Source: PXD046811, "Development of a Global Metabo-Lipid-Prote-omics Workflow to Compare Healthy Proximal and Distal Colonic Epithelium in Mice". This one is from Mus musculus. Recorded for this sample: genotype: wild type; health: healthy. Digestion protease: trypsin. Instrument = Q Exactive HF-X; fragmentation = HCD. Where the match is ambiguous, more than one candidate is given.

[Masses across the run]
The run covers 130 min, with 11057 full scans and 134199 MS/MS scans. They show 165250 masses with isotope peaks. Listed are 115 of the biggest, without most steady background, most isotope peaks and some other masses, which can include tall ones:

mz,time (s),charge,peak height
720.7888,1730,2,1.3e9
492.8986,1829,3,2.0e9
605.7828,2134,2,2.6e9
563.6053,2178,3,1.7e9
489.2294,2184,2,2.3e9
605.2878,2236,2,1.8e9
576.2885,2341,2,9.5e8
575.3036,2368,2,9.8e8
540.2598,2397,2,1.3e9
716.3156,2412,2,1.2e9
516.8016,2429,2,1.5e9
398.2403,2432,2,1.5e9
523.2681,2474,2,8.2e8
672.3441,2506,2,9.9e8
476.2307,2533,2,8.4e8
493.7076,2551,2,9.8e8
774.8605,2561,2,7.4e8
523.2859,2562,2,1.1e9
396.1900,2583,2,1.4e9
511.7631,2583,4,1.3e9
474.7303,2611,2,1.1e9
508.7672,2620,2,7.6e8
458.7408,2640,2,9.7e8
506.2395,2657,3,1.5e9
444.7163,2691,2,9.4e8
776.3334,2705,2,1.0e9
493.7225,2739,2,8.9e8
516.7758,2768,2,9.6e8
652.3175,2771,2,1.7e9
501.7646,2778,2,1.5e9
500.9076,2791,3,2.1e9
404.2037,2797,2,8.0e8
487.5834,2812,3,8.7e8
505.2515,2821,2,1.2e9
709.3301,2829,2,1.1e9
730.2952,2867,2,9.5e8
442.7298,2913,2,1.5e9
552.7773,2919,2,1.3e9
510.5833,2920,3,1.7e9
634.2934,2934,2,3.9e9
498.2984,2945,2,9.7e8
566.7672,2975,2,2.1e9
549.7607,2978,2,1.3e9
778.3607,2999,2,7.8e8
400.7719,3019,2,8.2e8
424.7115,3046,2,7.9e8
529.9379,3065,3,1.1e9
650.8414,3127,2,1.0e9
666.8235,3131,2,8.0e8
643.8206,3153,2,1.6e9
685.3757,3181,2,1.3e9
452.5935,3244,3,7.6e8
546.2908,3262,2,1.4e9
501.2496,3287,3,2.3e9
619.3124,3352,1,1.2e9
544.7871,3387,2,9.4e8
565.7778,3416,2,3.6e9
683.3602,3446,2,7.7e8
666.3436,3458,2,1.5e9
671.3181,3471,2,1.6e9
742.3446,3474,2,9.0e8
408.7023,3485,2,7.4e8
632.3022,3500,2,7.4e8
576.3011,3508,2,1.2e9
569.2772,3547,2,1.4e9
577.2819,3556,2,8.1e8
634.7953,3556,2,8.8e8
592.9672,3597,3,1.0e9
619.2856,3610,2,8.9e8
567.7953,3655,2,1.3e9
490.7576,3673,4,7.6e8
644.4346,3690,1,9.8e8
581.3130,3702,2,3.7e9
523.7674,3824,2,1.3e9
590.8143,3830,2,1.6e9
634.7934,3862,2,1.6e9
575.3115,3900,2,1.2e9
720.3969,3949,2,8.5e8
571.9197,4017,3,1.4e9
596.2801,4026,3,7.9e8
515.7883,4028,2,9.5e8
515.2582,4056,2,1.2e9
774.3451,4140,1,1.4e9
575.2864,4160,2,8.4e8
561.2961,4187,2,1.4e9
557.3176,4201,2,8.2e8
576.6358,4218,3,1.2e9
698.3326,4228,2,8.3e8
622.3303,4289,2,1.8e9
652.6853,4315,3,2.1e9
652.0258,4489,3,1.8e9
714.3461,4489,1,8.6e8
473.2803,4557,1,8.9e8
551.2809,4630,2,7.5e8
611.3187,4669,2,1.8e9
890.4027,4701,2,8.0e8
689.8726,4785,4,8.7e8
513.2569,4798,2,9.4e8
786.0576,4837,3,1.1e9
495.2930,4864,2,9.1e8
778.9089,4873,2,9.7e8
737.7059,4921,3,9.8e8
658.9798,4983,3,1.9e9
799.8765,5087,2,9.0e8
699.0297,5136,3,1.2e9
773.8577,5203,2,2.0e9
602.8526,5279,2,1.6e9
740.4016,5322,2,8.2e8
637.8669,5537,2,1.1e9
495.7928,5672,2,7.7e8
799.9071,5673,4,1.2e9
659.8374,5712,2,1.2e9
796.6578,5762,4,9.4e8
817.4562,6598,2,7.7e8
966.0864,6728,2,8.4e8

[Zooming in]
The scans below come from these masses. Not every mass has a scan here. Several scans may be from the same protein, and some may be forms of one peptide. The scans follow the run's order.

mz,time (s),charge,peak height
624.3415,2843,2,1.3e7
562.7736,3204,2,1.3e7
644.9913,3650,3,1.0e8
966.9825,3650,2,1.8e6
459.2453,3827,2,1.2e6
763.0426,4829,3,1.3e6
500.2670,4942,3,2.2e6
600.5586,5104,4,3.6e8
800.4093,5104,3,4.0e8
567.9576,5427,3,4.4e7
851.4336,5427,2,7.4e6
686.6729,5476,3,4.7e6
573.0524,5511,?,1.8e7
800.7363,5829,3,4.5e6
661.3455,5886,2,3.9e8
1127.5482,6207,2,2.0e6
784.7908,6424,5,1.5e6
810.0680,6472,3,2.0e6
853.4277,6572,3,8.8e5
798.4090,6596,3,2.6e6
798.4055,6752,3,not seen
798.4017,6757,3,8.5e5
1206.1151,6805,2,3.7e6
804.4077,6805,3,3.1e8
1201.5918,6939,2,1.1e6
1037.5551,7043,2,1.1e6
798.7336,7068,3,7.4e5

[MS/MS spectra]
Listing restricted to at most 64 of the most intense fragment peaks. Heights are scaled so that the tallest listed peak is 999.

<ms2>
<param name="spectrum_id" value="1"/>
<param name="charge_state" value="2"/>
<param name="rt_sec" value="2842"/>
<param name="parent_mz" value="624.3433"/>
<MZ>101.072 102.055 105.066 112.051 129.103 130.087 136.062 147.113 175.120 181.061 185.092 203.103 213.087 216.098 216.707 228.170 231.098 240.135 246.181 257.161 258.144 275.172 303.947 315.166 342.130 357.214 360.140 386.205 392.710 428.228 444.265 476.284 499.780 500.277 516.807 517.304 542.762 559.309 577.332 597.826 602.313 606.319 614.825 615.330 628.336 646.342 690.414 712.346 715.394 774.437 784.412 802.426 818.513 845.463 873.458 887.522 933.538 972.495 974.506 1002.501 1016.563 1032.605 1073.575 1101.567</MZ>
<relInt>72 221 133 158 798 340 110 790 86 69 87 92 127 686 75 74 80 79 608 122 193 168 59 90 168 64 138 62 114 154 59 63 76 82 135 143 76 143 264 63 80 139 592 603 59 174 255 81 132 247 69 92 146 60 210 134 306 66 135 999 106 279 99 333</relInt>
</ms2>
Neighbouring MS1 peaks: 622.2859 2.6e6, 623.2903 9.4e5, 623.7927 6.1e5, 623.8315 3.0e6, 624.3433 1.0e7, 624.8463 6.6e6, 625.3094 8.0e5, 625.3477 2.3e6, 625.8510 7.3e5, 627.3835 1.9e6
Peak labels:
ion	m/z
y1	147.113
y2	246.181
b6	602.313
b7	715.394
b8	802.426
b9	873.458
b10	1002.501
b11	1101.567
y1-H2O	129.103
y1-NH3	130.087
y2-H2O	228.170
y3-H2O	357.214
y11-H2O	1073.575
b8-H2O	784.412
b8-H2O++	392.710
b9-H2O++	428.228
a9	845.463
a10	974.506
precursor-H2O++	615.330
internal GLS-H2O	240.135
internal GLS	258.144
immonium E	102.055
Match: RGPAYGLSAEVK (0.99)
Protein: Calponin-1 (Cnn1, Q08091)

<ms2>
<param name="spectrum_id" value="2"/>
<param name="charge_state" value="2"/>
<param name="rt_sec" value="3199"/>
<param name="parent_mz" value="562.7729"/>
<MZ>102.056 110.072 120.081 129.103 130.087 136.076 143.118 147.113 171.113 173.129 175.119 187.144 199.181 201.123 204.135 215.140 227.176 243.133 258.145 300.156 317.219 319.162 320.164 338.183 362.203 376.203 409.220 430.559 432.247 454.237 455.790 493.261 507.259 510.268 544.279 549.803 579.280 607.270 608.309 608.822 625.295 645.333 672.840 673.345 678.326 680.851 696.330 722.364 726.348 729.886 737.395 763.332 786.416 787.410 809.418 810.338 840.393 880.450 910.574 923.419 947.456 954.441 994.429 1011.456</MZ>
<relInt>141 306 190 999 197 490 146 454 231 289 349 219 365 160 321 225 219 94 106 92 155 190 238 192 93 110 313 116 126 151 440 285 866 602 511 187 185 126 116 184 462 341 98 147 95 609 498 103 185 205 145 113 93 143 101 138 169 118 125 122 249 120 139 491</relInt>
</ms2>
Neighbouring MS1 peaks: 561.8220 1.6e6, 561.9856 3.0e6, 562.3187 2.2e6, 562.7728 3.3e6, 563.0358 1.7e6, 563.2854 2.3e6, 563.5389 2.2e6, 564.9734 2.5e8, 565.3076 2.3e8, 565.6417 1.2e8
Peak labels:
ion	m/z
y1	147.113
y3	317.219
y4	432.247
y5	579.280
y6	726.348
y7	840.393
y8	954.441
y9	1011.456
b2	171.113
y1-H2O	129.103
y1-NH3	130.087
y9-CH4SO	947.456
y9-NH3	994.429
a2	143.118
immonium F	120.081
Match: IGNNFM(ox)DGLK (0.99)
Protein: Calponin-1 (Cnn1, Q08091)

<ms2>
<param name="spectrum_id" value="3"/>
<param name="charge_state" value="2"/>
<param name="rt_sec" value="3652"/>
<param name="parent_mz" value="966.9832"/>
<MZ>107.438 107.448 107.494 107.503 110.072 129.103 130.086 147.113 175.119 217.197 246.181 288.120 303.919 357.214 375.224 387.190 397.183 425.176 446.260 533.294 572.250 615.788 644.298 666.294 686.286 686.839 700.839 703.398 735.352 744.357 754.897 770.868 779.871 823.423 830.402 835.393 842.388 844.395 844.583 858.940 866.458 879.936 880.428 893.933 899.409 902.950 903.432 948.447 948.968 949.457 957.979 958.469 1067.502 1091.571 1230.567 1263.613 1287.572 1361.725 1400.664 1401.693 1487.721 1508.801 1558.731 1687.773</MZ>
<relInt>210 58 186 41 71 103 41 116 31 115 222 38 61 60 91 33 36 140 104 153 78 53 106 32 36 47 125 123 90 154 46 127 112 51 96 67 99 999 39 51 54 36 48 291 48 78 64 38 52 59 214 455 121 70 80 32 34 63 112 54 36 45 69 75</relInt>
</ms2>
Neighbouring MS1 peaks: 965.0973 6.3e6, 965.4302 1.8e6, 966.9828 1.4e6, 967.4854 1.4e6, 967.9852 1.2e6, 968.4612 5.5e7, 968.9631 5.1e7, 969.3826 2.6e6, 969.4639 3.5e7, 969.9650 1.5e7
Compared with scan 1, this peptide measures about 685.28 Da heavier. Recurring here: that scan's y1 and y2. Moved by the same mass: scan 1's b6 to 1287.572 (b12 here), b7 to 1400.664 (b13 here), b8 to 1487.721 (b14 here), b9 to 1558.731 (b15 here), b10 to 1687.773 (b16 here).
Peak labels:
ion	m/z
y1	147.113
y2	246.181
y3	375.224
y4	446.260
y5	533.294
y7	703.398
y8	866.458
y11	1091.571
y13	1361.725
y14	1508.801
y14++	754.897
y15++	823.423
y16++	858.940
b3	288.120
b4	425.176
b5	572.250
b6	686.286
b7	842.388
b8	899.409
b10	1067.502
b11	1230.567
b11++	615.788
b12	1287.572
b12++	644.298
b13	1400.664
b13++	700.839
b14	1487.721
b14++	744.357
b15	1558.731
b15++	779.871
b16	1687.773
b16++	844.395
b17++	893.933
y1-H2O	129.103
y1-NH3	130.086
y3-H2O	357.214
b14-H2O++	735.352
b15-H2O++	770.868
b16-H2O++	835.393
a4	397.183
precursor-H2O++	957.979
precursor-NH3++	958.469
internal SAEV	387.190
immonium H	110.072
Match: (ac)-SSAHFNRGPAYGLSAEVK (0.99)
Protein: Calponin-1 (Cnn1, Q08091)

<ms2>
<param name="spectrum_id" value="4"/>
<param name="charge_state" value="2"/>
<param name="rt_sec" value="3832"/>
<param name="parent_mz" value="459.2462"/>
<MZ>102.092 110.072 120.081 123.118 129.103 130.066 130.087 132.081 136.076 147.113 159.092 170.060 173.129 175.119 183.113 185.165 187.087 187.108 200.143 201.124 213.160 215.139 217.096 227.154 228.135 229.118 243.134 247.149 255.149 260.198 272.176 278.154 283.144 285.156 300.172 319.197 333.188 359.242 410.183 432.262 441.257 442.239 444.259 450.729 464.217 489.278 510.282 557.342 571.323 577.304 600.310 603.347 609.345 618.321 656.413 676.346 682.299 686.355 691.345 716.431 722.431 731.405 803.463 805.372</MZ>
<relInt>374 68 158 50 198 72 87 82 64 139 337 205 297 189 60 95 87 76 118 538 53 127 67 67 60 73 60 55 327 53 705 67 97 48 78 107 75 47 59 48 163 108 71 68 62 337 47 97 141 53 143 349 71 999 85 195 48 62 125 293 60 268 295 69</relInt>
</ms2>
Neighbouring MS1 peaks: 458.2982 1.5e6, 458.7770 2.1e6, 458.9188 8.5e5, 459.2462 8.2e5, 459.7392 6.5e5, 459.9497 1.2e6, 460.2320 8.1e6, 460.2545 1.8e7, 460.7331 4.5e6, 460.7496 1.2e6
Peak labels:
ion	m/z
y1	175.119
y3	333.188
y4	432.262
y5	489.278
y6	618.321
y7	731.405
b2	300.172
b6	686.355
y6-H2O	600.310
a2	272.176
precursor-NH3++	450.729
immonium W	159.092
Match: WIEGVTGR (0.99)
Protein: Calponin-1 (Cnn1, Q08091)

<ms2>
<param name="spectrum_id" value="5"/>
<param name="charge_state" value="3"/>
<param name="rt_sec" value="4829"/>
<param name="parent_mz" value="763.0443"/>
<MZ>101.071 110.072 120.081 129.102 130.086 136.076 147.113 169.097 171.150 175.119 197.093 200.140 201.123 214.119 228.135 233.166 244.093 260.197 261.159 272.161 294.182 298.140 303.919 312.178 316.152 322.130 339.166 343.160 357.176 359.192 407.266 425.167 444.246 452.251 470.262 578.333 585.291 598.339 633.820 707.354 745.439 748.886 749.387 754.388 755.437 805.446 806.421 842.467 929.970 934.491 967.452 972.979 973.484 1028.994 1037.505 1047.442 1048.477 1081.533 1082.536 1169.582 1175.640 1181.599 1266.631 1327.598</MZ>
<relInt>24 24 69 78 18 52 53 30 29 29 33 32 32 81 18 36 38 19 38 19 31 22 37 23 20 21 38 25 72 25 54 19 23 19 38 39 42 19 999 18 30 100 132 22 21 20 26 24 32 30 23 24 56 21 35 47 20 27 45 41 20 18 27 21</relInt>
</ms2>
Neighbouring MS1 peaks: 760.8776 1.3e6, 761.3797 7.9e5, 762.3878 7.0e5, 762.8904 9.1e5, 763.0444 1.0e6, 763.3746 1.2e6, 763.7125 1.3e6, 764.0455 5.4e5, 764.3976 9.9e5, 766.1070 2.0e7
Peak labels:
ion	m/z
y1	147.113
y2	260.197
y3	407.266
y4++	261.159
y5	578.333
y7	805.446
y8	934.491
y10	1175.640
y16++	972.979
y17++	1037.505
b2	214.119
b3	343.160
y1-H2O	129.102
y1-NH3	130.086
y12-H2O++	748.886
y12-NH3++	749.387
y17-NH3++	1028.994
b2-NH3	197.093
internal LEN-H2O	339.166
internal LEN	357.176
internal LENI	470.262
immonium Q	101.071
immonium H	110.072
immonium F	120.081
y16++ isotope	973.484
Match: VNESTQNW(ox)HQLENIGNFIK (0.65); else other (0.35)
Protein: Calponin-1 (Cnn1, Q08091), if the peptide is right

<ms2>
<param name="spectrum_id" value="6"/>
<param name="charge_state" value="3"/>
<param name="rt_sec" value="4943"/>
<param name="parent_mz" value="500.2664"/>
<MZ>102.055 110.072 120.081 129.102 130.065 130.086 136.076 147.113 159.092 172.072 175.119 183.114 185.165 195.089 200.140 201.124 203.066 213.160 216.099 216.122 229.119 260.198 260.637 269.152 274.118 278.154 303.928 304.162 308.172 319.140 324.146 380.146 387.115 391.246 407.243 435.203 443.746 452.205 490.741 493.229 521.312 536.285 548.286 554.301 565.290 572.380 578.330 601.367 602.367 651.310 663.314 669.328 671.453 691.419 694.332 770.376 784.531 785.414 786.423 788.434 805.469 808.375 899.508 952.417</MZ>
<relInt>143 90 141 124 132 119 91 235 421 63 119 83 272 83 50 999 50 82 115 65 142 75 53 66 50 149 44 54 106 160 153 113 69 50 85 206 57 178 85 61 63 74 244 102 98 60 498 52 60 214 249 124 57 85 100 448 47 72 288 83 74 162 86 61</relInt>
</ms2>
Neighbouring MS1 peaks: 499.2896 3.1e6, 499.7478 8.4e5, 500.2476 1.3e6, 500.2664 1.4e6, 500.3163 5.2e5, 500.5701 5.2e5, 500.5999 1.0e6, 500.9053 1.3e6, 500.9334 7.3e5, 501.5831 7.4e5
Peak labels:
ion	m/z
y1	147.113
y2	260.198
y4	521.312
y5	578.330
y6	691.419
b2	324.146
b3	452.205
b4	565.290
b5	694.332
b6	808.375
y1-H2O	129.102
y1-NH3	130.086
y7-NH3	788.434
internal GNF	319.140
immonium E	102.055
immonium H	110.072
immonium F	120.081
immonium W	159.092
Match: WHQLENIGNFIK (0.99)
Protein: Calponin-1 (Cnn1, Q08091)

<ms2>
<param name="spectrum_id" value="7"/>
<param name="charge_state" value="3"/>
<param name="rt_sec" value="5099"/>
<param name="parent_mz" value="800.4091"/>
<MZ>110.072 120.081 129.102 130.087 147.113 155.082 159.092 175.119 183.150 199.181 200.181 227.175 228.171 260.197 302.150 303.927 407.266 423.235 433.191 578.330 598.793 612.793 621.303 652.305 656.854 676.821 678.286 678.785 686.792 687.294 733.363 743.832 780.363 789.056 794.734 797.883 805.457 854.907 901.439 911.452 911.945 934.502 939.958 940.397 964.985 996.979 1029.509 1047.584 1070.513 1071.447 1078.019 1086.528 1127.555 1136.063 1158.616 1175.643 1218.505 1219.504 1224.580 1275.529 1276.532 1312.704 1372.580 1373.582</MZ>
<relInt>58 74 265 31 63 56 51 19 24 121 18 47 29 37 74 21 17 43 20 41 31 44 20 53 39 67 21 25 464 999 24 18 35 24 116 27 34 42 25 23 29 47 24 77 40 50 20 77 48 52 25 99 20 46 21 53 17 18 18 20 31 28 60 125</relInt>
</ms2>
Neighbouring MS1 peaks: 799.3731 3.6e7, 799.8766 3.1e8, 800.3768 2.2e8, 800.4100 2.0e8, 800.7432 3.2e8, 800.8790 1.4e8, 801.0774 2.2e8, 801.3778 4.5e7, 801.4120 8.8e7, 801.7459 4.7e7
Compared with scan 6, this peptide measures about 900.43 Da heavier. Recurring here: scan 6's y1, y2 and y5. Moved by the same mass: scan 6's b2 to 1224.580 (b10 here).
Peak labels:
ion	m/z
y1	147.113
y2	260.197
y3	407.266
y5	578.330
y7	805.457
y8	934.502
y9	1047.584
y10	1175.643
y11	1312.704
y11++	656.854
y16++	964.985
y17++	1029.509
y18++	1086.528
y19++	1136.063
b2	228.171
b8	901.439
b10	1224.580
b10++	612.793
b11++	676.821
b12++	733.363
b13++	797.883
b14++	854.907
b15++	911.452
b16++	939.958
b17++	996.979
b18++	1070.513
y1-H2O	129.102
y1-NH3	130.087
y10-NH3	1158.616
y18-NH3++	1078.019
y19-NH3++	1127.555
precursor-NH3+++	794.734
immonium H	110.072
immonium F	120.081
immonium W	159.092
Match: KVNESTQNWHQLENIGNFIK (0.99)
Protein: Calponin-1 (Cnn1, Q08091)
Further peaks fit a co-eluting peptide: IIPGFMC(cam)QGGDFTR (2+, m/z 799.87): y1 175.119, b2 227.175, y3 423.235, y6 652.305, y7 780.363, y8 940.397, y10 1218.505, y11 1275.529, y12 1372.580

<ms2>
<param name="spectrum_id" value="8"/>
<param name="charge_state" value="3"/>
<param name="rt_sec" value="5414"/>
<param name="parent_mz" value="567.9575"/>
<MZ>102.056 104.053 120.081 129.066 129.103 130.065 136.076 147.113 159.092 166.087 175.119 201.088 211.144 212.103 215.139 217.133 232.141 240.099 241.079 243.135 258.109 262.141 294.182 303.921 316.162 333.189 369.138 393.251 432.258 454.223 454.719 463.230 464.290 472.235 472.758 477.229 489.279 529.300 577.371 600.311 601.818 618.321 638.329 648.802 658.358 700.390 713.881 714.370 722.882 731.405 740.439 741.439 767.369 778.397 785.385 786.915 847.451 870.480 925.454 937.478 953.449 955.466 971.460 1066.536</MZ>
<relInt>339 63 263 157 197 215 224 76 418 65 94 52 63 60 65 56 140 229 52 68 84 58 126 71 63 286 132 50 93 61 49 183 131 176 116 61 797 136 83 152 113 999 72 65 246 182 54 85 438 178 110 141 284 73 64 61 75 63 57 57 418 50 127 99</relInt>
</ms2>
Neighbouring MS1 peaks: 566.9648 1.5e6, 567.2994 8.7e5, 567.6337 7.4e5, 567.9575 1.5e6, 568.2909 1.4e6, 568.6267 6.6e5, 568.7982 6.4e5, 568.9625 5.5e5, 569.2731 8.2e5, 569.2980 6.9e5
Relative to scan 4, the neutral mass is about 784.37 Da heavier. Shared peaks include that scan's y1, y3, y4, y5, y6 and y7.
Peak labels:
ion	m/z
y1	175.119
y2	232.141
y3	333.189
y4	432.258
y5	489.279
y6	618.321
y7	731.405
y10++	601.818
y11++	658.358
y12++	722.882
y13++	786.915
b2	258.109
b6	785.385
b7	971.460
y3-NH3	316.162
y6-H2O	600.311
y12-H2O++	713.881
y13-NH3++	778.397
b2-H2O	240.099
b2-NH3	241.079
b3-H2O	369.138
b5-H2O	638.329
b6-H2O	767.369
b7-H2O	953.449
b7-H2O++	477.229
b8-H2O	1066.536
a1	102.056
internal EL-CO	215.139
internal EL	243.135
immonium W	159.092
Match: EQELREWIEGVTGR (0.99)
Protein: Calponin-1 (Cnn1, Q08091)
Further peaks fit a co-eluting peptide: MKQELEAEYLAVFK (3+, m/z 566.97): y1 147.113, y2 294.182, y3 393.251, y4 464.290, y5 577.371, y6 740.439

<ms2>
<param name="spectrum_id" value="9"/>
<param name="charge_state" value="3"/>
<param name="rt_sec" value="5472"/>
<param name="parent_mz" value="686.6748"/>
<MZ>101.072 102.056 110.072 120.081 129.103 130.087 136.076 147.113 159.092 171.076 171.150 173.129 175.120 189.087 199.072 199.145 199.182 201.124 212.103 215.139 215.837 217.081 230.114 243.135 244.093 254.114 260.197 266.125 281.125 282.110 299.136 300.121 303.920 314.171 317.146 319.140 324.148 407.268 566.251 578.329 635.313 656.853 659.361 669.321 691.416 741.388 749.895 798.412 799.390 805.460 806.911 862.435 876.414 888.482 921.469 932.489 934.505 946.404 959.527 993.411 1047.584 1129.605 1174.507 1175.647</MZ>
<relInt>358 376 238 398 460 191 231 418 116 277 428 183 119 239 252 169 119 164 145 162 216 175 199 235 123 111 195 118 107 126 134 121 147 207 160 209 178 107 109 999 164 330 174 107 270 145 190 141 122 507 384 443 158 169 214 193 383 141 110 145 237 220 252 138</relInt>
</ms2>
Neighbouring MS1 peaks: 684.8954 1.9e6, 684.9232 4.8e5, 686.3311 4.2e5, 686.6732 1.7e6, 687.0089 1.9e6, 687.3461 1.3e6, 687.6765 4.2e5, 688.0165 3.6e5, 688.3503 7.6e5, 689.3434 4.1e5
Compared with scan 7, this peptide measures about 341.20 Da lighter. The peaks in common include scan 7's y2, y3, y5, y7, y8, y9, y10 and y11++.
Peak labels:
ion	m/z
y1	147.113
y2	260.197
y3	407.268
y5	578.329
y6	691.416
y7	805.460
y8	934.505
y9	1047.584
y10	1175.647
y11++	656.853
y12++	749.895
y13++	806.911
y15++	921.469
b2	217.081
y1-H2O	129.103
y1-NH3	130.087
y12-NH3++	741.388
y13-NH3++	798.412
y14-NH3++	862.435
b2-H2O	199.072
b3-H2O	300.121
b8-H2O	993.411
a1	102.056
a2	189.087
internal TQ-H2O	212.103
internal LE-CO	215.139
internal TQ	230.114
internal LE	243.135
internal EN	244.093
internal HQ	266.125
internal STQ-H2O	299.136
internal STQ	317.146
internal GNF	319.140
internal WH	324.148
internal QNWH	566.251
immonium Q	101.072
immonium H	110.072
immonium F	120.081
immonium W	159.092
Match: ESTQNWHQLENIGNFIK (0.99)
Protein: Calponin-1 (Cnn1, Q08091)

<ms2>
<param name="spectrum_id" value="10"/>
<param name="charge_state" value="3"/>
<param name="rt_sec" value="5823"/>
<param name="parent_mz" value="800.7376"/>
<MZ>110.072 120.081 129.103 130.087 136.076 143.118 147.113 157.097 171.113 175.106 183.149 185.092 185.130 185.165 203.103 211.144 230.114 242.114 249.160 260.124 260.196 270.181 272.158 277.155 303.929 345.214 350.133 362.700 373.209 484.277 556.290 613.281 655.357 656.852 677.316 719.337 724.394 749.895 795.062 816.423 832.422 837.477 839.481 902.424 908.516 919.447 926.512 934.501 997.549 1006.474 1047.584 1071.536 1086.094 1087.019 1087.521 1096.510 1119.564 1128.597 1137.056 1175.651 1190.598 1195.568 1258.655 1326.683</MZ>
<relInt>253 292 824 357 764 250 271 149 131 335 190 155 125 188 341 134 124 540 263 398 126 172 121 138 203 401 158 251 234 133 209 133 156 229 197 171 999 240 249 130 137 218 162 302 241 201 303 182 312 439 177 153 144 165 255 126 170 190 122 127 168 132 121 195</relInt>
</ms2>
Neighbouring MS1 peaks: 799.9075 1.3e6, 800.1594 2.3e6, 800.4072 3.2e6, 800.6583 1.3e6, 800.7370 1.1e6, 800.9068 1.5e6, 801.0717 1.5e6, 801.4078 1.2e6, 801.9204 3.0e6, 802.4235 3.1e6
Compared with scan 7, the neutral mass is about 0.99 Da heavier. Recurring here: that scan's y1, y2, y8, y9, y10 and y11++. Shifted by that mass, divided by the ion's charge: that scan's b8 to 902.424, b10++ to 613.281, b11++ to 677.316, y18++ to 1087.019.
Peak labels:
ion	m/z
y1	147.113
y2	260.196
y8	934.501
y9	1047.584
y10	1175.651
y11++	656.852
y12++	749.895
y18++	1087.019
b8	902.424
b10++	613.281
b11++	677.316
y1-H2O	129.103
y1-NH3	130.087
b2-NH3	211.144
precursor-NH3+++	795.062
immonium H	110.072
immonium F	120.081
y18++ isotope	1087.521
Match: KVNESTQN(deam)WHQLENIGNFIK (0.55); else KVN(deam)ESTQNWHQLENIGNFIK (0.25); else other (0.20)
The doubt is over which residue is modified.
Protein: Calponin-1 (Cnn1, Q08091)

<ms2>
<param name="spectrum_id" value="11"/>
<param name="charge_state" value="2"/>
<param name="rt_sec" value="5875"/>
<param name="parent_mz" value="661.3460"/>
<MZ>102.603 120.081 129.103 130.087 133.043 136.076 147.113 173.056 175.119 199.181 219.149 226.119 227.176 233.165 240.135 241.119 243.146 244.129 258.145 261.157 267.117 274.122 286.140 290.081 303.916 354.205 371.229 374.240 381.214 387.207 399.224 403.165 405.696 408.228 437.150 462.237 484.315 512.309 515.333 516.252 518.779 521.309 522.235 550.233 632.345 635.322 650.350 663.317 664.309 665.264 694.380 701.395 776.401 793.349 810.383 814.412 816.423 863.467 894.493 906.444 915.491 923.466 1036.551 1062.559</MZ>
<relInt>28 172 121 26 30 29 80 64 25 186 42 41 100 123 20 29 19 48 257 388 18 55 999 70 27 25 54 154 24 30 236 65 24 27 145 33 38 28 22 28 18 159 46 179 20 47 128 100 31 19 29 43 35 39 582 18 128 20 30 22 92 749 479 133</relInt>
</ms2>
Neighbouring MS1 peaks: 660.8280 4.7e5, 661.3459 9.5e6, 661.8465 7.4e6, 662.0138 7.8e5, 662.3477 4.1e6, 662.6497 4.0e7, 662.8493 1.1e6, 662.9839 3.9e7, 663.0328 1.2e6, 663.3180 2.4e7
Peak labels:
ion	m/z
y1	147.113
y2	261.157
y3	374.240
y4	521.309
y5	650.350
y6	810.383
y6++	405.696
y7	923.466
y7++	462.237
y8	1036.551
y8++	518.779
b2	173.056
b3	286.140
b4	399.224
b5	512.309
y1-H2O	129.103
y1-NH3	130.087
y2-H2O	243.146
y2-NH3	244.129
y5-H2O	632.345
y6-NH3	793.349
y7-NH3	906.444
b4-H2O	381.214
a3	258.145
a4	371.229
a5	484.315
internal II-CO	199.181
internal II	227.176
internal LC(cam)	274.122
internal C(cam)E	290.081
internal ILC(cam)	387.207
internal LC(cam)E	403.165
internal C(cam)EF	437.150
internal ILC(cam)E	516.252
internal LC(cam)EF	550.233
immonium F	120.081
immonium C(cam)	133.043
Match: DGIILC(cam)EFINK (0.99)
Protein: Calponin-1 (Cnn1, Q08091)

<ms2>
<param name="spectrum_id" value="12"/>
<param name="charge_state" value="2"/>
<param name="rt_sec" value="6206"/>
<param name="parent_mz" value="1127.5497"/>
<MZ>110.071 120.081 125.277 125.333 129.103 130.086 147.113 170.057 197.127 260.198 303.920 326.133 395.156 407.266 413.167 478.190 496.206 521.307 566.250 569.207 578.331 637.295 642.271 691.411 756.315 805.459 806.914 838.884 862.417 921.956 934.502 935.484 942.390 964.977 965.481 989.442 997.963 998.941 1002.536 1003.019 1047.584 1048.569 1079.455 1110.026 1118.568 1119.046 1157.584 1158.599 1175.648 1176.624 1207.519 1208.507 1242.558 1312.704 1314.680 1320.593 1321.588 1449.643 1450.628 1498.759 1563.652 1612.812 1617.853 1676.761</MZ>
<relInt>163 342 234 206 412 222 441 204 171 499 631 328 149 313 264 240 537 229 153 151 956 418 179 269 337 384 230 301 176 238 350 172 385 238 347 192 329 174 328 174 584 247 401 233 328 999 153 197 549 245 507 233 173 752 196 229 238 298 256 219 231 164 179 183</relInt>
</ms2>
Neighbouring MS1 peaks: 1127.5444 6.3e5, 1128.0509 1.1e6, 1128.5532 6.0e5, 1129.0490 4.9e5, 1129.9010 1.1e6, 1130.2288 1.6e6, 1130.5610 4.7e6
Relative to scan 7, this peptide measures about 145.12 Da lighter. The peaks in common include that scan's y3, y5, y7, y8, y9, y10, y11 and y16++. Shifted by that mass, divided by the ion's charge: that scan's b8 to 756.315 (b7 here), b10 to 1079.455 (b9 here), b15++ to 838.884 (b14++ here), b18++ to 997.963 (b17++ here).
Peak labels:
ion	m/z
y1	147.113
y2	260.198
y3	407.266
y4	521.307
y5	578.331
y6	691.411
y7	805.459
y8	934.502
y9	1047.584
y10	1175.648
y11	1312.704
y12	1498.759
y13	1612.812
y13++	806.914
y16++	964.977
b3	326.133
b4	413.167
b6	642.271
b7	756.315
b8	942.390
b9	1079.455
b10	1207.519
b11	1320.593
b12	1449.643
b13	1563.652
b14	1676.761
b14++	838.884
b17++	997.963
y1-H2O	129.103
y1-NH3	130.086
y10-NH3	1158.599
y14-NH3++	862.417
b4-H2O	395.156
b5-H2O	496.206
b17-NH3++	989.442
precursor-NH3++	1119.046
internal QNWH	566.250
immonium H	110.071
immonium F	120.081
y16++ isotope	965.481
b11 isotope	1321.588
Match: VN(-nh3)ESTQNWHQLENIGNFIK (0.70); else other (0.30)
Protein: Calponin-1 (Cnn1, Q08091), if the peptide is right

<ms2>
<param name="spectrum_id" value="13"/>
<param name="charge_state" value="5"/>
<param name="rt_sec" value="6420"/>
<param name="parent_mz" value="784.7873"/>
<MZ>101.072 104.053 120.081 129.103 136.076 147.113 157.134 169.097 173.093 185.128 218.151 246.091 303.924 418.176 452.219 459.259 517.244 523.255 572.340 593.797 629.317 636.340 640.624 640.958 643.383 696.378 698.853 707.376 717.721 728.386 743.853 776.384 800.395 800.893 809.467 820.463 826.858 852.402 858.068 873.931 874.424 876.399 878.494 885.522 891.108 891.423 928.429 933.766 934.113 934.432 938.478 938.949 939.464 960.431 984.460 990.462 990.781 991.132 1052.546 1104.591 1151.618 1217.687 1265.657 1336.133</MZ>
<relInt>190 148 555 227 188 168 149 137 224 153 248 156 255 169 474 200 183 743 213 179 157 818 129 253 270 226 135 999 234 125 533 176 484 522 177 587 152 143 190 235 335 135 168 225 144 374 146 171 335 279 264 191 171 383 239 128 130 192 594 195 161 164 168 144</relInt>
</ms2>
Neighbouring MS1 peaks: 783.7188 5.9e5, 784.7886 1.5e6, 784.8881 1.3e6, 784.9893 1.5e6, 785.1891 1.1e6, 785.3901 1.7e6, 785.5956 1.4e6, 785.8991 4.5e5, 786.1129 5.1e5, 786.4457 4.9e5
Peak labels:
ion	m/z
y1	147.113
y2	218.151
y4	452.219
y5	523.255
y6	636.340
y7	707.376
y8	820.463
b10++	593.797
b11++	629.317
b13++	743.853
b14++	800.395
b15++	873.931
b22+++	858.068
b23++	1336.133
b24+++	933.766
y1-H2O	129.103
y5-CH4SO	459.259
y6-CH4SO	572.340
y7-CH4SO	643.383
y11-NH3	1104.591
internal LA-CO	157.134
internal LA	185.128
immonium Q	101.072
immonium M	104.053
immonium F	120.081
immonium Y	136.076
b14++ isotope	800.893
Match: YGVKPHDIFEANDLFENTN(deam)HTQVQSTLLALASM(ox)AK (0.40); else YGVKPHDIFEANDLFEN(deam)TNHTQVQSTLLALASM(ox)AK (0.30); else YGVKPHDIFEANDLFENTNHTQ(deam)VQSTLLALASM(ox)AK (0.05); else other (0.25)
The doubt is over which residue is modified.
Protein: Calponin-1 (Cnn1, Q08091), if the peptide is right

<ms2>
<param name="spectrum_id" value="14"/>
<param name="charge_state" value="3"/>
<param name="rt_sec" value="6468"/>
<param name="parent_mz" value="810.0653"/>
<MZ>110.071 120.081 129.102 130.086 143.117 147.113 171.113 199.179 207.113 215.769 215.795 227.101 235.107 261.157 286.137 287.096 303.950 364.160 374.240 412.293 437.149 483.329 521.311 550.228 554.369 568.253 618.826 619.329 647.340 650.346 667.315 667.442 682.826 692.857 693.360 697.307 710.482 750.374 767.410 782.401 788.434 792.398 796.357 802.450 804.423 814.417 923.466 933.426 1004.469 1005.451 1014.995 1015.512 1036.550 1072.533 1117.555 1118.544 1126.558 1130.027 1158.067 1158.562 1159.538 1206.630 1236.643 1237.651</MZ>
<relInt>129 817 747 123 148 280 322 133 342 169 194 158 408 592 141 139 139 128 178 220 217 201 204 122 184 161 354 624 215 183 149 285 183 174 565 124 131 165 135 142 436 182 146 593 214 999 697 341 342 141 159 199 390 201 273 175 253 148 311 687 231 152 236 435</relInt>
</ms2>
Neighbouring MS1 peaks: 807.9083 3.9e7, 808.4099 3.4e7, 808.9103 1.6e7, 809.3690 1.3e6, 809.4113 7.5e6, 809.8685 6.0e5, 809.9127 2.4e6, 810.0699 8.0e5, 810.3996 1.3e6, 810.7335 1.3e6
Relative to scan 11, the neutral mass is about 1106.50 Da heavier. Shared peaks include that scan's y1, y2, y3, y4, y5, y7 and y8.
Peak labels:
ion	m/z
y1	147.113
y2	261.157
y3	374.240
y4	521.311
y5	650.346
y7	923.466
y8	1036.550
y17++	1014.995
y20++	1158.067
b2	171.113
b3	286.137
y1-H2O	129.102
y1-NH3	130.086
a2	143.117
internal C(cam)EF	437.149
immonium F	120.081
y20++ isotope	1158.562
Match: IGN(deam)NFM(ox)DGLKDGIILC(cam)EFINK (0.60); else IGNN(deam)FM(ox)DGLKDGIILC(cam)EFINK (0.30)
The doubt is over which residue is modified.
Protein: Calponin-1 (Cnn1, Q08091)

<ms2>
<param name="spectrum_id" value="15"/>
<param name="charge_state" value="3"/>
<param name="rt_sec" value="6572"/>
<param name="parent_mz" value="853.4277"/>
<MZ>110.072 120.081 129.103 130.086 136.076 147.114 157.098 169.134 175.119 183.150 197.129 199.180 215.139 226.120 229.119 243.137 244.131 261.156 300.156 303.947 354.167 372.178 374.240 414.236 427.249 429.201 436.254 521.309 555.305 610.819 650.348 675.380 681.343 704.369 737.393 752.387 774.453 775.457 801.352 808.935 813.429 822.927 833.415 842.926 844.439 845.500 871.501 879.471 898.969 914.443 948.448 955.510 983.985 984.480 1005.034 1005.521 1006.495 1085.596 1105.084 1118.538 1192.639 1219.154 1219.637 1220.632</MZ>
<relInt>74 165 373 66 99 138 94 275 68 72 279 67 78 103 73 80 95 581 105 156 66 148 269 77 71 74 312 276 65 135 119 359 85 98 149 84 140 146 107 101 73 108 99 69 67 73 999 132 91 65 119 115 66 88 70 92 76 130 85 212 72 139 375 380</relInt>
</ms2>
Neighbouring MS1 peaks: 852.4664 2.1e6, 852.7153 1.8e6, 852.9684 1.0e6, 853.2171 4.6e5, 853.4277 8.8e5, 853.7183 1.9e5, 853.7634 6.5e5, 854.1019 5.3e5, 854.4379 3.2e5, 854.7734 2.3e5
Compared with scan 11, this peptide measures about 1236.58 Da heavier. The peaks in common include that scan's y1, y2, y3, y4 and y5.
Peak labels:
ion	m/z
y1	147.114
y2	261.156
y3	374.240
y4	521.309
y5	650.348
y6	801.352
y7	914.443
b5	555.305
b7	833.415
b8	948.448
b10	1118.538
b12++	681.343
b15++	822.927
b16++	879.471
y1-H2O	129.103
y1-NH3	130.086
y2-NH3	244.131
internal DGLK	414.236
immonium F	120.081
Match: RIGNNFMDGLKDGIILC(triox)EFINK (0.90)
Protein: Calponin-1 (Cnn1, Q08091)

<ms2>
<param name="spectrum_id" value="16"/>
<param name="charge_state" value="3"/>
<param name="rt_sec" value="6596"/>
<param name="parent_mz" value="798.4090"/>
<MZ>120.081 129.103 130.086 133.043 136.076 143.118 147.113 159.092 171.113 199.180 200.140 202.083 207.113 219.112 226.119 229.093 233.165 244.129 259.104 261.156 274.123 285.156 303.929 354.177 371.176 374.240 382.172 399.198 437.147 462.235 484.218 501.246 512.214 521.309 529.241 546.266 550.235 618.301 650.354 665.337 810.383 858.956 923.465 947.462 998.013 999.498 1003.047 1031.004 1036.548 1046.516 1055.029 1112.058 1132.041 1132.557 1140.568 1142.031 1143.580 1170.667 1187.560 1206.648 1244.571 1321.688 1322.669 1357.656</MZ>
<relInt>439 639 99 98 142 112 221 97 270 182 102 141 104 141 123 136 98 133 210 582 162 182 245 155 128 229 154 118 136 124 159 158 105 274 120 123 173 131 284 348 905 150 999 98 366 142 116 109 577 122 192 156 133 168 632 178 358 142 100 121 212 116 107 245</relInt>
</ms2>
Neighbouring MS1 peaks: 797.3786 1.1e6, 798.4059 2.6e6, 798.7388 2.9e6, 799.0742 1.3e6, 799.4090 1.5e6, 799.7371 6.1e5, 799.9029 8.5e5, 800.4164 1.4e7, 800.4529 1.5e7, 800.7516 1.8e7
Relative to scan 11, the neutral mass is about 1071.53 Da heavier. Shared peaks include that scan's y2, y3, y4, y5, y6, y7, y7++ and y8. Moved by the same mass: that scan's b2 to 1244.571 (b12 here), b3 to 1357.656 (b13 here).
Peak labels:
ion	m/z
y1	147.113
y2	261.156
y3	374.240
y4	521.309
y5	650.354
y6	810.383
y7	923.465
y7++	462.235
y8	1036.548
y10	1206.648
y11	1321.688
y15++	858.956
y17++	998.013
y18++	1055.029
y19++	1112.058
y20++	1140.568
b2	171.113
b3	285.156
b4	399.198
b5	546.266
b11	1187.560
b12	1244.571
b13	1357.656
y1-H2O	129.103
y1-NH3	130.086
y2-NH3	244.129
y18-NH3++	1046.516
y20-NH3++	1132.041
b4-NH3	382.172
b5-NH3	529.241
a2	143.118
internal NN	229.093
internal LC(cam)	274.123
internal C(cam)EF	437.147
internal LC(cam)EF	550.235
immonium F	120.081
immonium C(cam)	133.043
Match: IGNNFMD(-h2o)GLKDGIILC(cam)EFINK (0.80); else other (0.20)
Protein: Calponin-1 (Cnn1, Q08091), if the peptide is right

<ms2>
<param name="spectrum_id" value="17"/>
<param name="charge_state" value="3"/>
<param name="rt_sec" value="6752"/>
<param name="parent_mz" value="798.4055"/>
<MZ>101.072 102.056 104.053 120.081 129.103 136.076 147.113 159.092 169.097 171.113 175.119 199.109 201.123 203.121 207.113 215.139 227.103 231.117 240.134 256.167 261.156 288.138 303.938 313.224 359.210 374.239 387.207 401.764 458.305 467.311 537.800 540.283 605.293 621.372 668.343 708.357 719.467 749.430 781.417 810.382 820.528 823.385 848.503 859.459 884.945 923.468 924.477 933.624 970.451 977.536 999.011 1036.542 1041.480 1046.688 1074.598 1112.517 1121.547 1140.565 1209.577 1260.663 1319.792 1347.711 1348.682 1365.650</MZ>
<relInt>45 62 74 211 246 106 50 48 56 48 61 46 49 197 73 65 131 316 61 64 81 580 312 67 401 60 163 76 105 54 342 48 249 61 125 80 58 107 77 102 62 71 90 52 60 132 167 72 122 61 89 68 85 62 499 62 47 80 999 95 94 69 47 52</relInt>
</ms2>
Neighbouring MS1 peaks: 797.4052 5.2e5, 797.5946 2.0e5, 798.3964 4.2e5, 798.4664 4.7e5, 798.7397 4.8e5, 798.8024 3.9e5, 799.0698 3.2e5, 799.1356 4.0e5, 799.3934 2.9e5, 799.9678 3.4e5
Peak labels:
ion	m/z
y1	147.113
y2	261.156
y3	374.239
y6	810.382
y7	923.468
y8	1036.542
y16++	924.477
y20++	1140.565
b2	171.113
y1-H2O	129.103
immonium E	102.056
immonium M	104.053
immonium F	120.081
Match: IGNNFMDGLKD(-h2o)GIILC(cam)EFINK (0.20); else IGNNFMD(-h2o)GLKDGIILC(cam)EFINK (0.20); else other (0.60)
The doubt is over which residue is modified.
Protein: Calponin-1 (Cnn1, Q08091), if the peptide is right

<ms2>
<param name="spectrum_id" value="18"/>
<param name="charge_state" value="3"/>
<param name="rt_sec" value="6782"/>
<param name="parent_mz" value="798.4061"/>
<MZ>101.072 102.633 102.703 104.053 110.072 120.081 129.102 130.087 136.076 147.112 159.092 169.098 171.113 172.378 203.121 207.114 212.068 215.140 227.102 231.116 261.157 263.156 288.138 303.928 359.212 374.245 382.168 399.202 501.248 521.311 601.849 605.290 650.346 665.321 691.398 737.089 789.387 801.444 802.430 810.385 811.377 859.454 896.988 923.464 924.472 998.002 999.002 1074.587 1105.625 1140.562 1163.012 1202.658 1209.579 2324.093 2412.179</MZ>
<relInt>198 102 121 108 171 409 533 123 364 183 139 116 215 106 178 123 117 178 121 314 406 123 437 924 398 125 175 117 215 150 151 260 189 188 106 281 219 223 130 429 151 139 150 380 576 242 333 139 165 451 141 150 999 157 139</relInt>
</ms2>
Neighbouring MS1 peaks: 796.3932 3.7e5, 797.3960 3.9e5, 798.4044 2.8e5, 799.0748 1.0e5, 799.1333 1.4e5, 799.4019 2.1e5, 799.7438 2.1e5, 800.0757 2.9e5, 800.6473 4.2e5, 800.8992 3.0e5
Relative to scan 11, the neutral mass is about 1071.52 Da heavier. Recurring here: that scan's y1, y2, y3, y4, y5, y6 and y7. Shifted by that mass, divided by the ion's charge: scan 11's y7++ to 998.002 (y17++ here).
Peak labels:
ion	m/z
y1	147.112
y2	261.157
y3	374.245
y4	521.311
y5	650.346
y6	810.385
y7	923.464
y14++	801.444
y16++	924.472
y17++	998.002
y20++	1140.562
b2	171.113
b4	399.202
y1-H2O	129.102
y1-NH3	130.087
b4-NH3	382.168
immonium M	104.053
immonium F	120.081
Match: IGNNFMDGLKD(-h2o)GIILC(cam)EFINK (0.75); else IGNNFMD(-h2o)GLKDGIILC(cam)EFINK (0.05); else other (0.20)
The doubt is over which residue is modified.
Protein: Calponin-1 (Cnn1, Q08091), if the peptide is right

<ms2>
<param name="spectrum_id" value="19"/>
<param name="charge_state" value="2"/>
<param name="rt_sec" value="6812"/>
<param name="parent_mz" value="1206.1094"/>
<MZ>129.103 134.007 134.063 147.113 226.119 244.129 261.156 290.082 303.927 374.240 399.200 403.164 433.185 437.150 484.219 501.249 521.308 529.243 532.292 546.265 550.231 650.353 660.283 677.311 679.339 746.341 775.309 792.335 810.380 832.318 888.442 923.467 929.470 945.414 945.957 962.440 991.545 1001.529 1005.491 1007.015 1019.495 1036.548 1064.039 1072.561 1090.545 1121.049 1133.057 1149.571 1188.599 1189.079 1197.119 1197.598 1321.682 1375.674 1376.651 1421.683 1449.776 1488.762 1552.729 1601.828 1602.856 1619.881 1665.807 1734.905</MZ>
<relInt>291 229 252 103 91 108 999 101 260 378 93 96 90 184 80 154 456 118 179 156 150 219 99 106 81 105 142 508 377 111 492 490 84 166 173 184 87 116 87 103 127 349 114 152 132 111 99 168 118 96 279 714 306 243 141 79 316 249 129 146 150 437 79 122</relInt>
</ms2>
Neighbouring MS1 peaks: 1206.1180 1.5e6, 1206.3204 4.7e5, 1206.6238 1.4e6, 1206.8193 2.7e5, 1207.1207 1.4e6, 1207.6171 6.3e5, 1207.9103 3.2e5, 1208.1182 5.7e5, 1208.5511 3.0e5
Compared with scan 11, the neutral mass is about 1089.53 Da heavier. The peaks in common include scan 11's y1, y2, y3, y4, y5, y6, y7 and y8. Shifted by that mass, divided by the ion's charge: scan 11's b3 to 1375.674 (b13 here), b4 to 1488.762 (b14 here), b5 to 1601.828 (b15 here), y7++ to 1007.015 (y17++ here).
Peak labels:
ion	m/z
y1	147.113
y2	261.156
y3	374.240
y4	521.308
y5	650.353
y6	810.380
y7	923.467
y8	1036.548
y11	1321.682
y12	1449.776
y14	1619.881
y15	1734.905
y17++	1007.015
y18++	1064.039
y19++	1121.049
y20++	1149.571
b4	399.200
b5	546.265
b6	677.311
b7	792.335
b9	962.440
b10	1090.545
b13	1375.674
b14	1488.762
b15	1601.828
b17++	945.957
b18++	1019.495
b20++	1133.057
y1-H2O	129.103
y2-NH3	244.129
y14-NH3	1602.856
b5-NH3	529.243
b6-NH3	660.283
b7-NH3	775.309
b9-NH3	945.414
b13-H2O++	679.339
precursor-NH3++	1197.598
internal C(cam)E	290.082
internal LC(cam)E	403.164
internal GNNF	433.185
internal C(cam)EF	437.150
internal LC(cam)EF	550.231
Match: IGNNFMDGLKDGIILC(cam)EFINK (0.99)
Protein: Calponin-1 (Cnn1, Q08091)

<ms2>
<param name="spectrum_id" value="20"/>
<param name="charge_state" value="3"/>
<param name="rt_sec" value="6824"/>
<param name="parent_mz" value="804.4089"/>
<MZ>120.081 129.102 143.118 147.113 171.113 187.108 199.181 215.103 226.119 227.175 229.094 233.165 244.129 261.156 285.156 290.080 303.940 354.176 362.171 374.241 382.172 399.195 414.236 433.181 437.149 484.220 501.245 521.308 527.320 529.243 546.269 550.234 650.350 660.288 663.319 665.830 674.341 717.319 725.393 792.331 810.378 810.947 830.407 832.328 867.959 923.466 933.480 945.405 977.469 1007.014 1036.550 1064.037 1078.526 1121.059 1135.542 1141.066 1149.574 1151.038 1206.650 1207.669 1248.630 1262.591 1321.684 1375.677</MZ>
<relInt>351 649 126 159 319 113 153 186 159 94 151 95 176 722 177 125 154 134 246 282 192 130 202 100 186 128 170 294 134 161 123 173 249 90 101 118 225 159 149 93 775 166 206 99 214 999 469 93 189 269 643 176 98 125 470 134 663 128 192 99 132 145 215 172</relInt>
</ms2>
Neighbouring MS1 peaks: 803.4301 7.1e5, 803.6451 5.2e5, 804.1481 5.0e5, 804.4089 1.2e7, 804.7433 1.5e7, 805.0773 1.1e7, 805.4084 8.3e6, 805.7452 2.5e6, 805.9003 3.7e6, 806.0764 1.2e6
The same neutral mass as scan 19, in a different charge state and at about the same time. The peaks in common include that scan's y6, y7, y8, y11, y17++, y18++, y19++ and y20++.
Peak labels:
ion	m/z
y1	147.113
y2	261.156
y3	374.241
y4	521.308
y5	650.350
y6	810.378
y7	923.466
y8	1036.550
y10	1206.650
y11	1321.684
y12++	725.393
y15++	867.959
y16++	933.480
y17++	1007.014
y18++	1064.037
y19++	1121.059
y20++	1149.574
b2	171.113
b3	285.156
b4	399.195
b5	546.269
b7	792.331
b12	1262.591
b13	1375.677
y1-H2O	129.102
y2-NH3	244.129
b4-NH3	382.172
b5-NH3	529.243
b6-NH3	660.288
b8-NH3	832.328
a2	143.118
internal II-CO	199.181
internal II	227.175
internal NN	229.094
internal C(cam)E	290.080
internal DGLK	414.236
internal GNNF	433.181
internal C(cam)EF	437.149
internal LC(cam)EF	550.234
immonium F	120.081
Match: IGNNFMDGLKDGIILC(cam)EFINK (0.99)
Protein: Calponin-1 (Cnn1, Q08091)
Further peaks fit a co-eluting peptide: DVFLGTFLYEYSR (2+, m/z 805.40): b2 215.103, b3 362.171, y5 717.319, y6 830.407, y7 977.469, y8 1078.526, y9 1135.542, y10 1248.630

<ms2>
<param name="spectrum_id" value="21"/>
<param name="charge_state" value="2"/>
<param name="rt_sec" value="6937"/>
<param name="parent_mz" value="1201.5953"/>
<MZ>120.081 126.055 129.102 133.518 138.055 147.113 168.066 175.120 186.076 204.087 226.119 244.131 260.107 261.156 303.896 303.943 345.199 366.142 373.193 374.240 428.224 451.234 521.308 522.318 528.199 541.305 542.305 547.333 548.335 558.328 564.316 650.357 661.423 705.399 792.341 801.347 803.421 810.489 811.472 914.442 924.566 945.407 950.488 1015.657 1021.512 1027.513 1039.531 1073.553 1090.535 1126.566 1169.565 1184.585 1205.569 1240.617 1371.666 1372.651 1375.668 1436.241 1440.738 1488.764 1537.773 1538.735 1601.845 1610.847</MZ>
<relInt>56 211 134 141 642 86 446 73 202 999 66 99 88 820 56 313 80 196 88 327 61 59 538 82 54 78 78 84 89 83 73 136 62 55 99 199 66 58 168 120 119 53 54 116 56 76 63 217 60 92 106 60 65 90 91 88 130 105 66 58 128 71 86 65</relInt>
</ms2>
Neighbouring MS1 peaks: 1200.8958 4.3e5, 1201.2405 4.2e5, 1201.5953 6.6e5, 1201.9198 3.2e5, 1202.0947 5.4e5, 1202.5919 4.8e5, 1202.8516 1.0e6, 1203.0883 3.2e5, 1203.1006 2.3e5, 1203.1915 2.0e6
Relative to scan 19, the neutral mass is about 9.03 Da lighter. Recurring here: scan 19's b13, b14, b15, y1, y2, y3, y4 and y5. Shifted by that mass: that scan's y6 to 801.347, y7 to 914.442, y8 to 1027.513, y12 to 1440.738, y14 to 1610.847.
Peak labels:
ion	m/z
y1	147.113
y2	261.156
y3	374.240
y4	521.308
y5	650.357
y6	801.347
y7	914.442
y8	1027.513
y12	1440.738
y14	1610.847
b7	792.341
b10	1090.535
b11	1205.569
b13	1375.668
b14	1488.764
b15	1601.845
y1-H2O	129.102
y2-NH3	244.131
b9-NH3	945.407
immonium F	120.081
Match: IGNNFMDGLKDGIILC(triox)EFINK (0.90)
Protein: Calponin-1 (Cnn1, Q08091)

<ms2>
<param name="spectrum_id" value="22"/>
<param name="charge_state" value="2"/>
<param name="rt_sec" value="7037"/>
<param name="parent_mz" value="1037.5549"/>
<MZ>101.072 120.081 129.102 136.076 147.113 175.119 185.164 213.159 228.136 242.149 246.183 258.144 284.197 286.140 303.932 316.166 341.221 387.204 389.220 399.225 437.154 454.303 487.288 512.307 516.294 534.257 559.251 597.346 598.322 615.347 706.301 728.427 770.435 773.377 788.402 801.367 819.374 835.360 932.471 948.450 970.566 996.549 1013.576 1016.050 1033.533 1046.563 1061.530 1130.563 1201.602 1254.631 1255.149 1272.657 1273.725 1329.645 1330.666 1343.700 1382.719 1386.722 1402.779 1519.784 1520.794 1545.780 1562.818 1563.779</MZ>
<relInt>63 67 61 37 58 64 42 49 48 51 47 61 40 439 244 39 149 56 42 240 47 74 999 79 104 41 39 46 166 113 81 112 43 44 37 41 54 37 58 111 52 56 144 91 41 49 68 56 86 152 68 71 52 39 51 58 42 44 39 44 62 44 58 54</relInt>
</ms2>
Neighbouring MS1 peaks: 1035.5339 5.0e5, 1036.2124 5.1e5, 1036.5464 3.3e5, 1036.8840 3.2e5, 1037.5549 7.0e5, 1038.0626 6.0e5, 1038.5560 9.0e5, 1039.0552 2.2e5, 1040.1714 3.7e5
Relative to scan 11, the neutral mass is about 752.42 Da heavier. Shared peaks include scan 11's b3, b4, b5 and y1. Moved by the same mass: that scan's y2 to 1013.576 (y9 here), y4 to 1273.725 (y11 here), y5 to 1402.779 (y12 here), y6 to 1562.818 (y13 here).
Peak labels:
ion	m/z
y1	147.113
y2	246.183
y5	487.288
y6	615.347
y7	728.427
y9	1013.576
y11	1273.725
y12	1402.779
y13	1562.818
b3	286.140
b4	399.225
b5	512.307
b8	948.450
b9	1061.530
y1-H2O	129.102
y6-NH3	598.322
y9-NH3	996.549
y13-NH3	1545.780
b11-NH3	1329.645
a3	258.144
a9	1033.533
internal IN	228.136
internal LQ	242.149
internal GII	284.197
internal ILC(cam)	387.204
immonium Q	101.072
immonium F	120.081
Match: DGIILC(cam)EFINK(carb)LQPGSVK (0.90)
Protein: Calponin-1 (Cnn1, Q08091)

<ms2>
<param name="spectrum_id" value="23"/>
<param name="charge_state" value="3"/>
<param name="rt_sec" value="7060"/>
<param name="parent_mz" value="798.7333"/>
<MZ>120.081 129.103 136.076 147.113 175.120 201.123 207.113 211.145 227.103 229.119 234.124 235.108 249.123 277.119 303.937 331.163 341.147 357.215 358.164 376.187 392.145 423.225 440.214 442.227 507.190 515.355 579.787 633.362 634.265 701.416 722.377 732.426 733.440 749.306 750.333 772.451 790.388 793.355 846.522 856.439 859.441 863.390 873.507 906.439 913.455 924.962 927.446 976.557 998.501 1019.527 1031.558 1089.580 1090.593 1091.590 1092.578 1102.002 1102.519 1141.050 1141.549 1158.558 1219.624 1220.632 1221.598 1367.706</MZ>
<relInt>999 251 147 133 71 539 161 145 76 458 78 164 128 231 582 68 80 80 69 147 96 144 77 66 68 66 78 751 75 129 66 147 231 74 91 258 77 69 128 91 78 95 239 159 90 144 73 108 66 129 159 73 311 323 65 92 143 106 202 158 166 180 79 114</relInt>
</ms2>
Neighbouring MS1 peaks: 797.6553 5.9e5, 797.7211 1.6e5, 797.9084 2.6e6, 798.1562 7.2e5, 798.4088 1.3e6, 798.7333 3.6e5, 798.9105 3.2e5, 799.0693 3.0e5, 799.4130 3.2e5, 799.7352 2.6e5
Peak labels:
ion	m/z
y1	147.113
y3	357.215
y6	793.355
y7	906.439
y8	1019.527
y15++	859.441
y16++	924.962
y17++	998.501
y20++	1141.050
y1-H2O	129.103
y2-NH3	227.103
immonium F	120.081
y20++ isotope	1141.549
Match: IGNNFMDGLKDGIILC(cam)EFIN(-nh3)K (0.40); else other (0.60)
Protein: Calponin-1 (Cnn1, Q08091), if the peptide is right

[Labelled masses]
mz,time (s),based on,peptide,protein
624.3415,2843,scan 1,RGPAYGLSAEVK,Cnn1
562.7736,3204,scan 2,IGNNFM(ox)DGLK,Cnn1
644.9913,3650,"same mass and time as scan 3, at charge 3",(ac)-SSAHFNRGPAYGLSAEVK,Cnn1
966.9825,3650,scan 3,(ac)-SSAHFNRGPAYGLSAEVK,Cnn1
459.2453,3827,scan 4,WIEGVTGR,Cnn1
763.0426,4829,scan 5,VNESTQNW(ox)HQLENIGNFIK (uncertain),"Cnn1, if the peptide is right"
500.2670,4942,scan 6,WHQLENIGNFIK,Cnn1
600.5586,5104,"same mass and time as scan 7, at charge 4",KVNESTQNWHQLENIGNFIK,Cnn1
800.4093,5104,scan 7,KVNESTQNWHQLENIGNFIK,Cnn1
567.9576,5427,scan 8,EQELREWIEGVTGR,Cnn1
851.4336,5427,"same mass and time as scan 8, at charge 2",EQELREWIEGVTGR,Cnn1
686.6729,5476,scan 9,ESTQNWHQLENIGNFIK,Cnn1
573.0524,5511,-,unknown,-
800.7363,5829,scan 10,KVNESTQN(deam)WHQLENIGNFIK (site uncertain),Cnn1
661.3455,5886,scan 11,DGIILC(cam)EFINK,Cnn1
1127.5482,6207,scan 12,VN(-nh3)ESTQNWHQLENIGNFIK (uncertain),"Cnn1, if the peptide is right"
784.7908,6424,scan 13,YGVKPHDIFEANDLFENTN(deam)HTQVQSTLLALASM(ox)AK (only a guess),"Cnn1, if the peptide is right"
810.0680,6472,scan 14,IGN(deam)NFM(ox)DGLKDGIILC(cam)EFINK (site uncertain),Cnn1
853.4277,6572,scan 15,RIGNNFMDGLKDGIILC(triox)EFINK,Cnn1
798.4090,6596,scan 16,IGNNFMD(-h2o)GLKDGIILC(cam)EFINK (uncertain),"Cnn1, if the peptide is right"
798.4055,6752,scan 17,IGNNFMDGLKD(-h2o)GIILC(cam)EFINK (only a guess),"Cnn1, if the peptide is right"
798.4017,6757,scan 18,IGNNFMDGLKD(-h2o)GIILC(cam)EFINK (uncertain),"Cnn1, if the peptide is right"
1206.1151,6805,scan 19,IGNNFMDGLKDGIILC(cam)EFINK,Cnn1
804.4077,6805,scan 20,IGNNFMDGLKDGIILC(cam)EFINK,Cnn1
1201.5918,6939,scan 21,IGNNFMDGLKDGIILC(triox)EFINK,Cnn1
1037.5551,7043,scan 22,DGIILC(cam)EFINK(carb)LQPGSVK,Cnn1
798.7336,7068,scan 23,IGNNFMDGLKDGIILC(cam)EFIN(-nh3)K (only a guess),"Cnn1, if the peptide is right"

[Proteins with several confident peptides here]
- Scans 1, 2, 3, 4, 6, 7, 8, 9, 10, 11, 14, 15, 19, 20, 21 and 22: 12 peptides of Calponin-1 (Cnn1, Q08091). These scans cover residues 2-19 and 31-93 of its 297 residues. Scans 5, 12, 13, 16, 17, 18 and 23 may belong here too.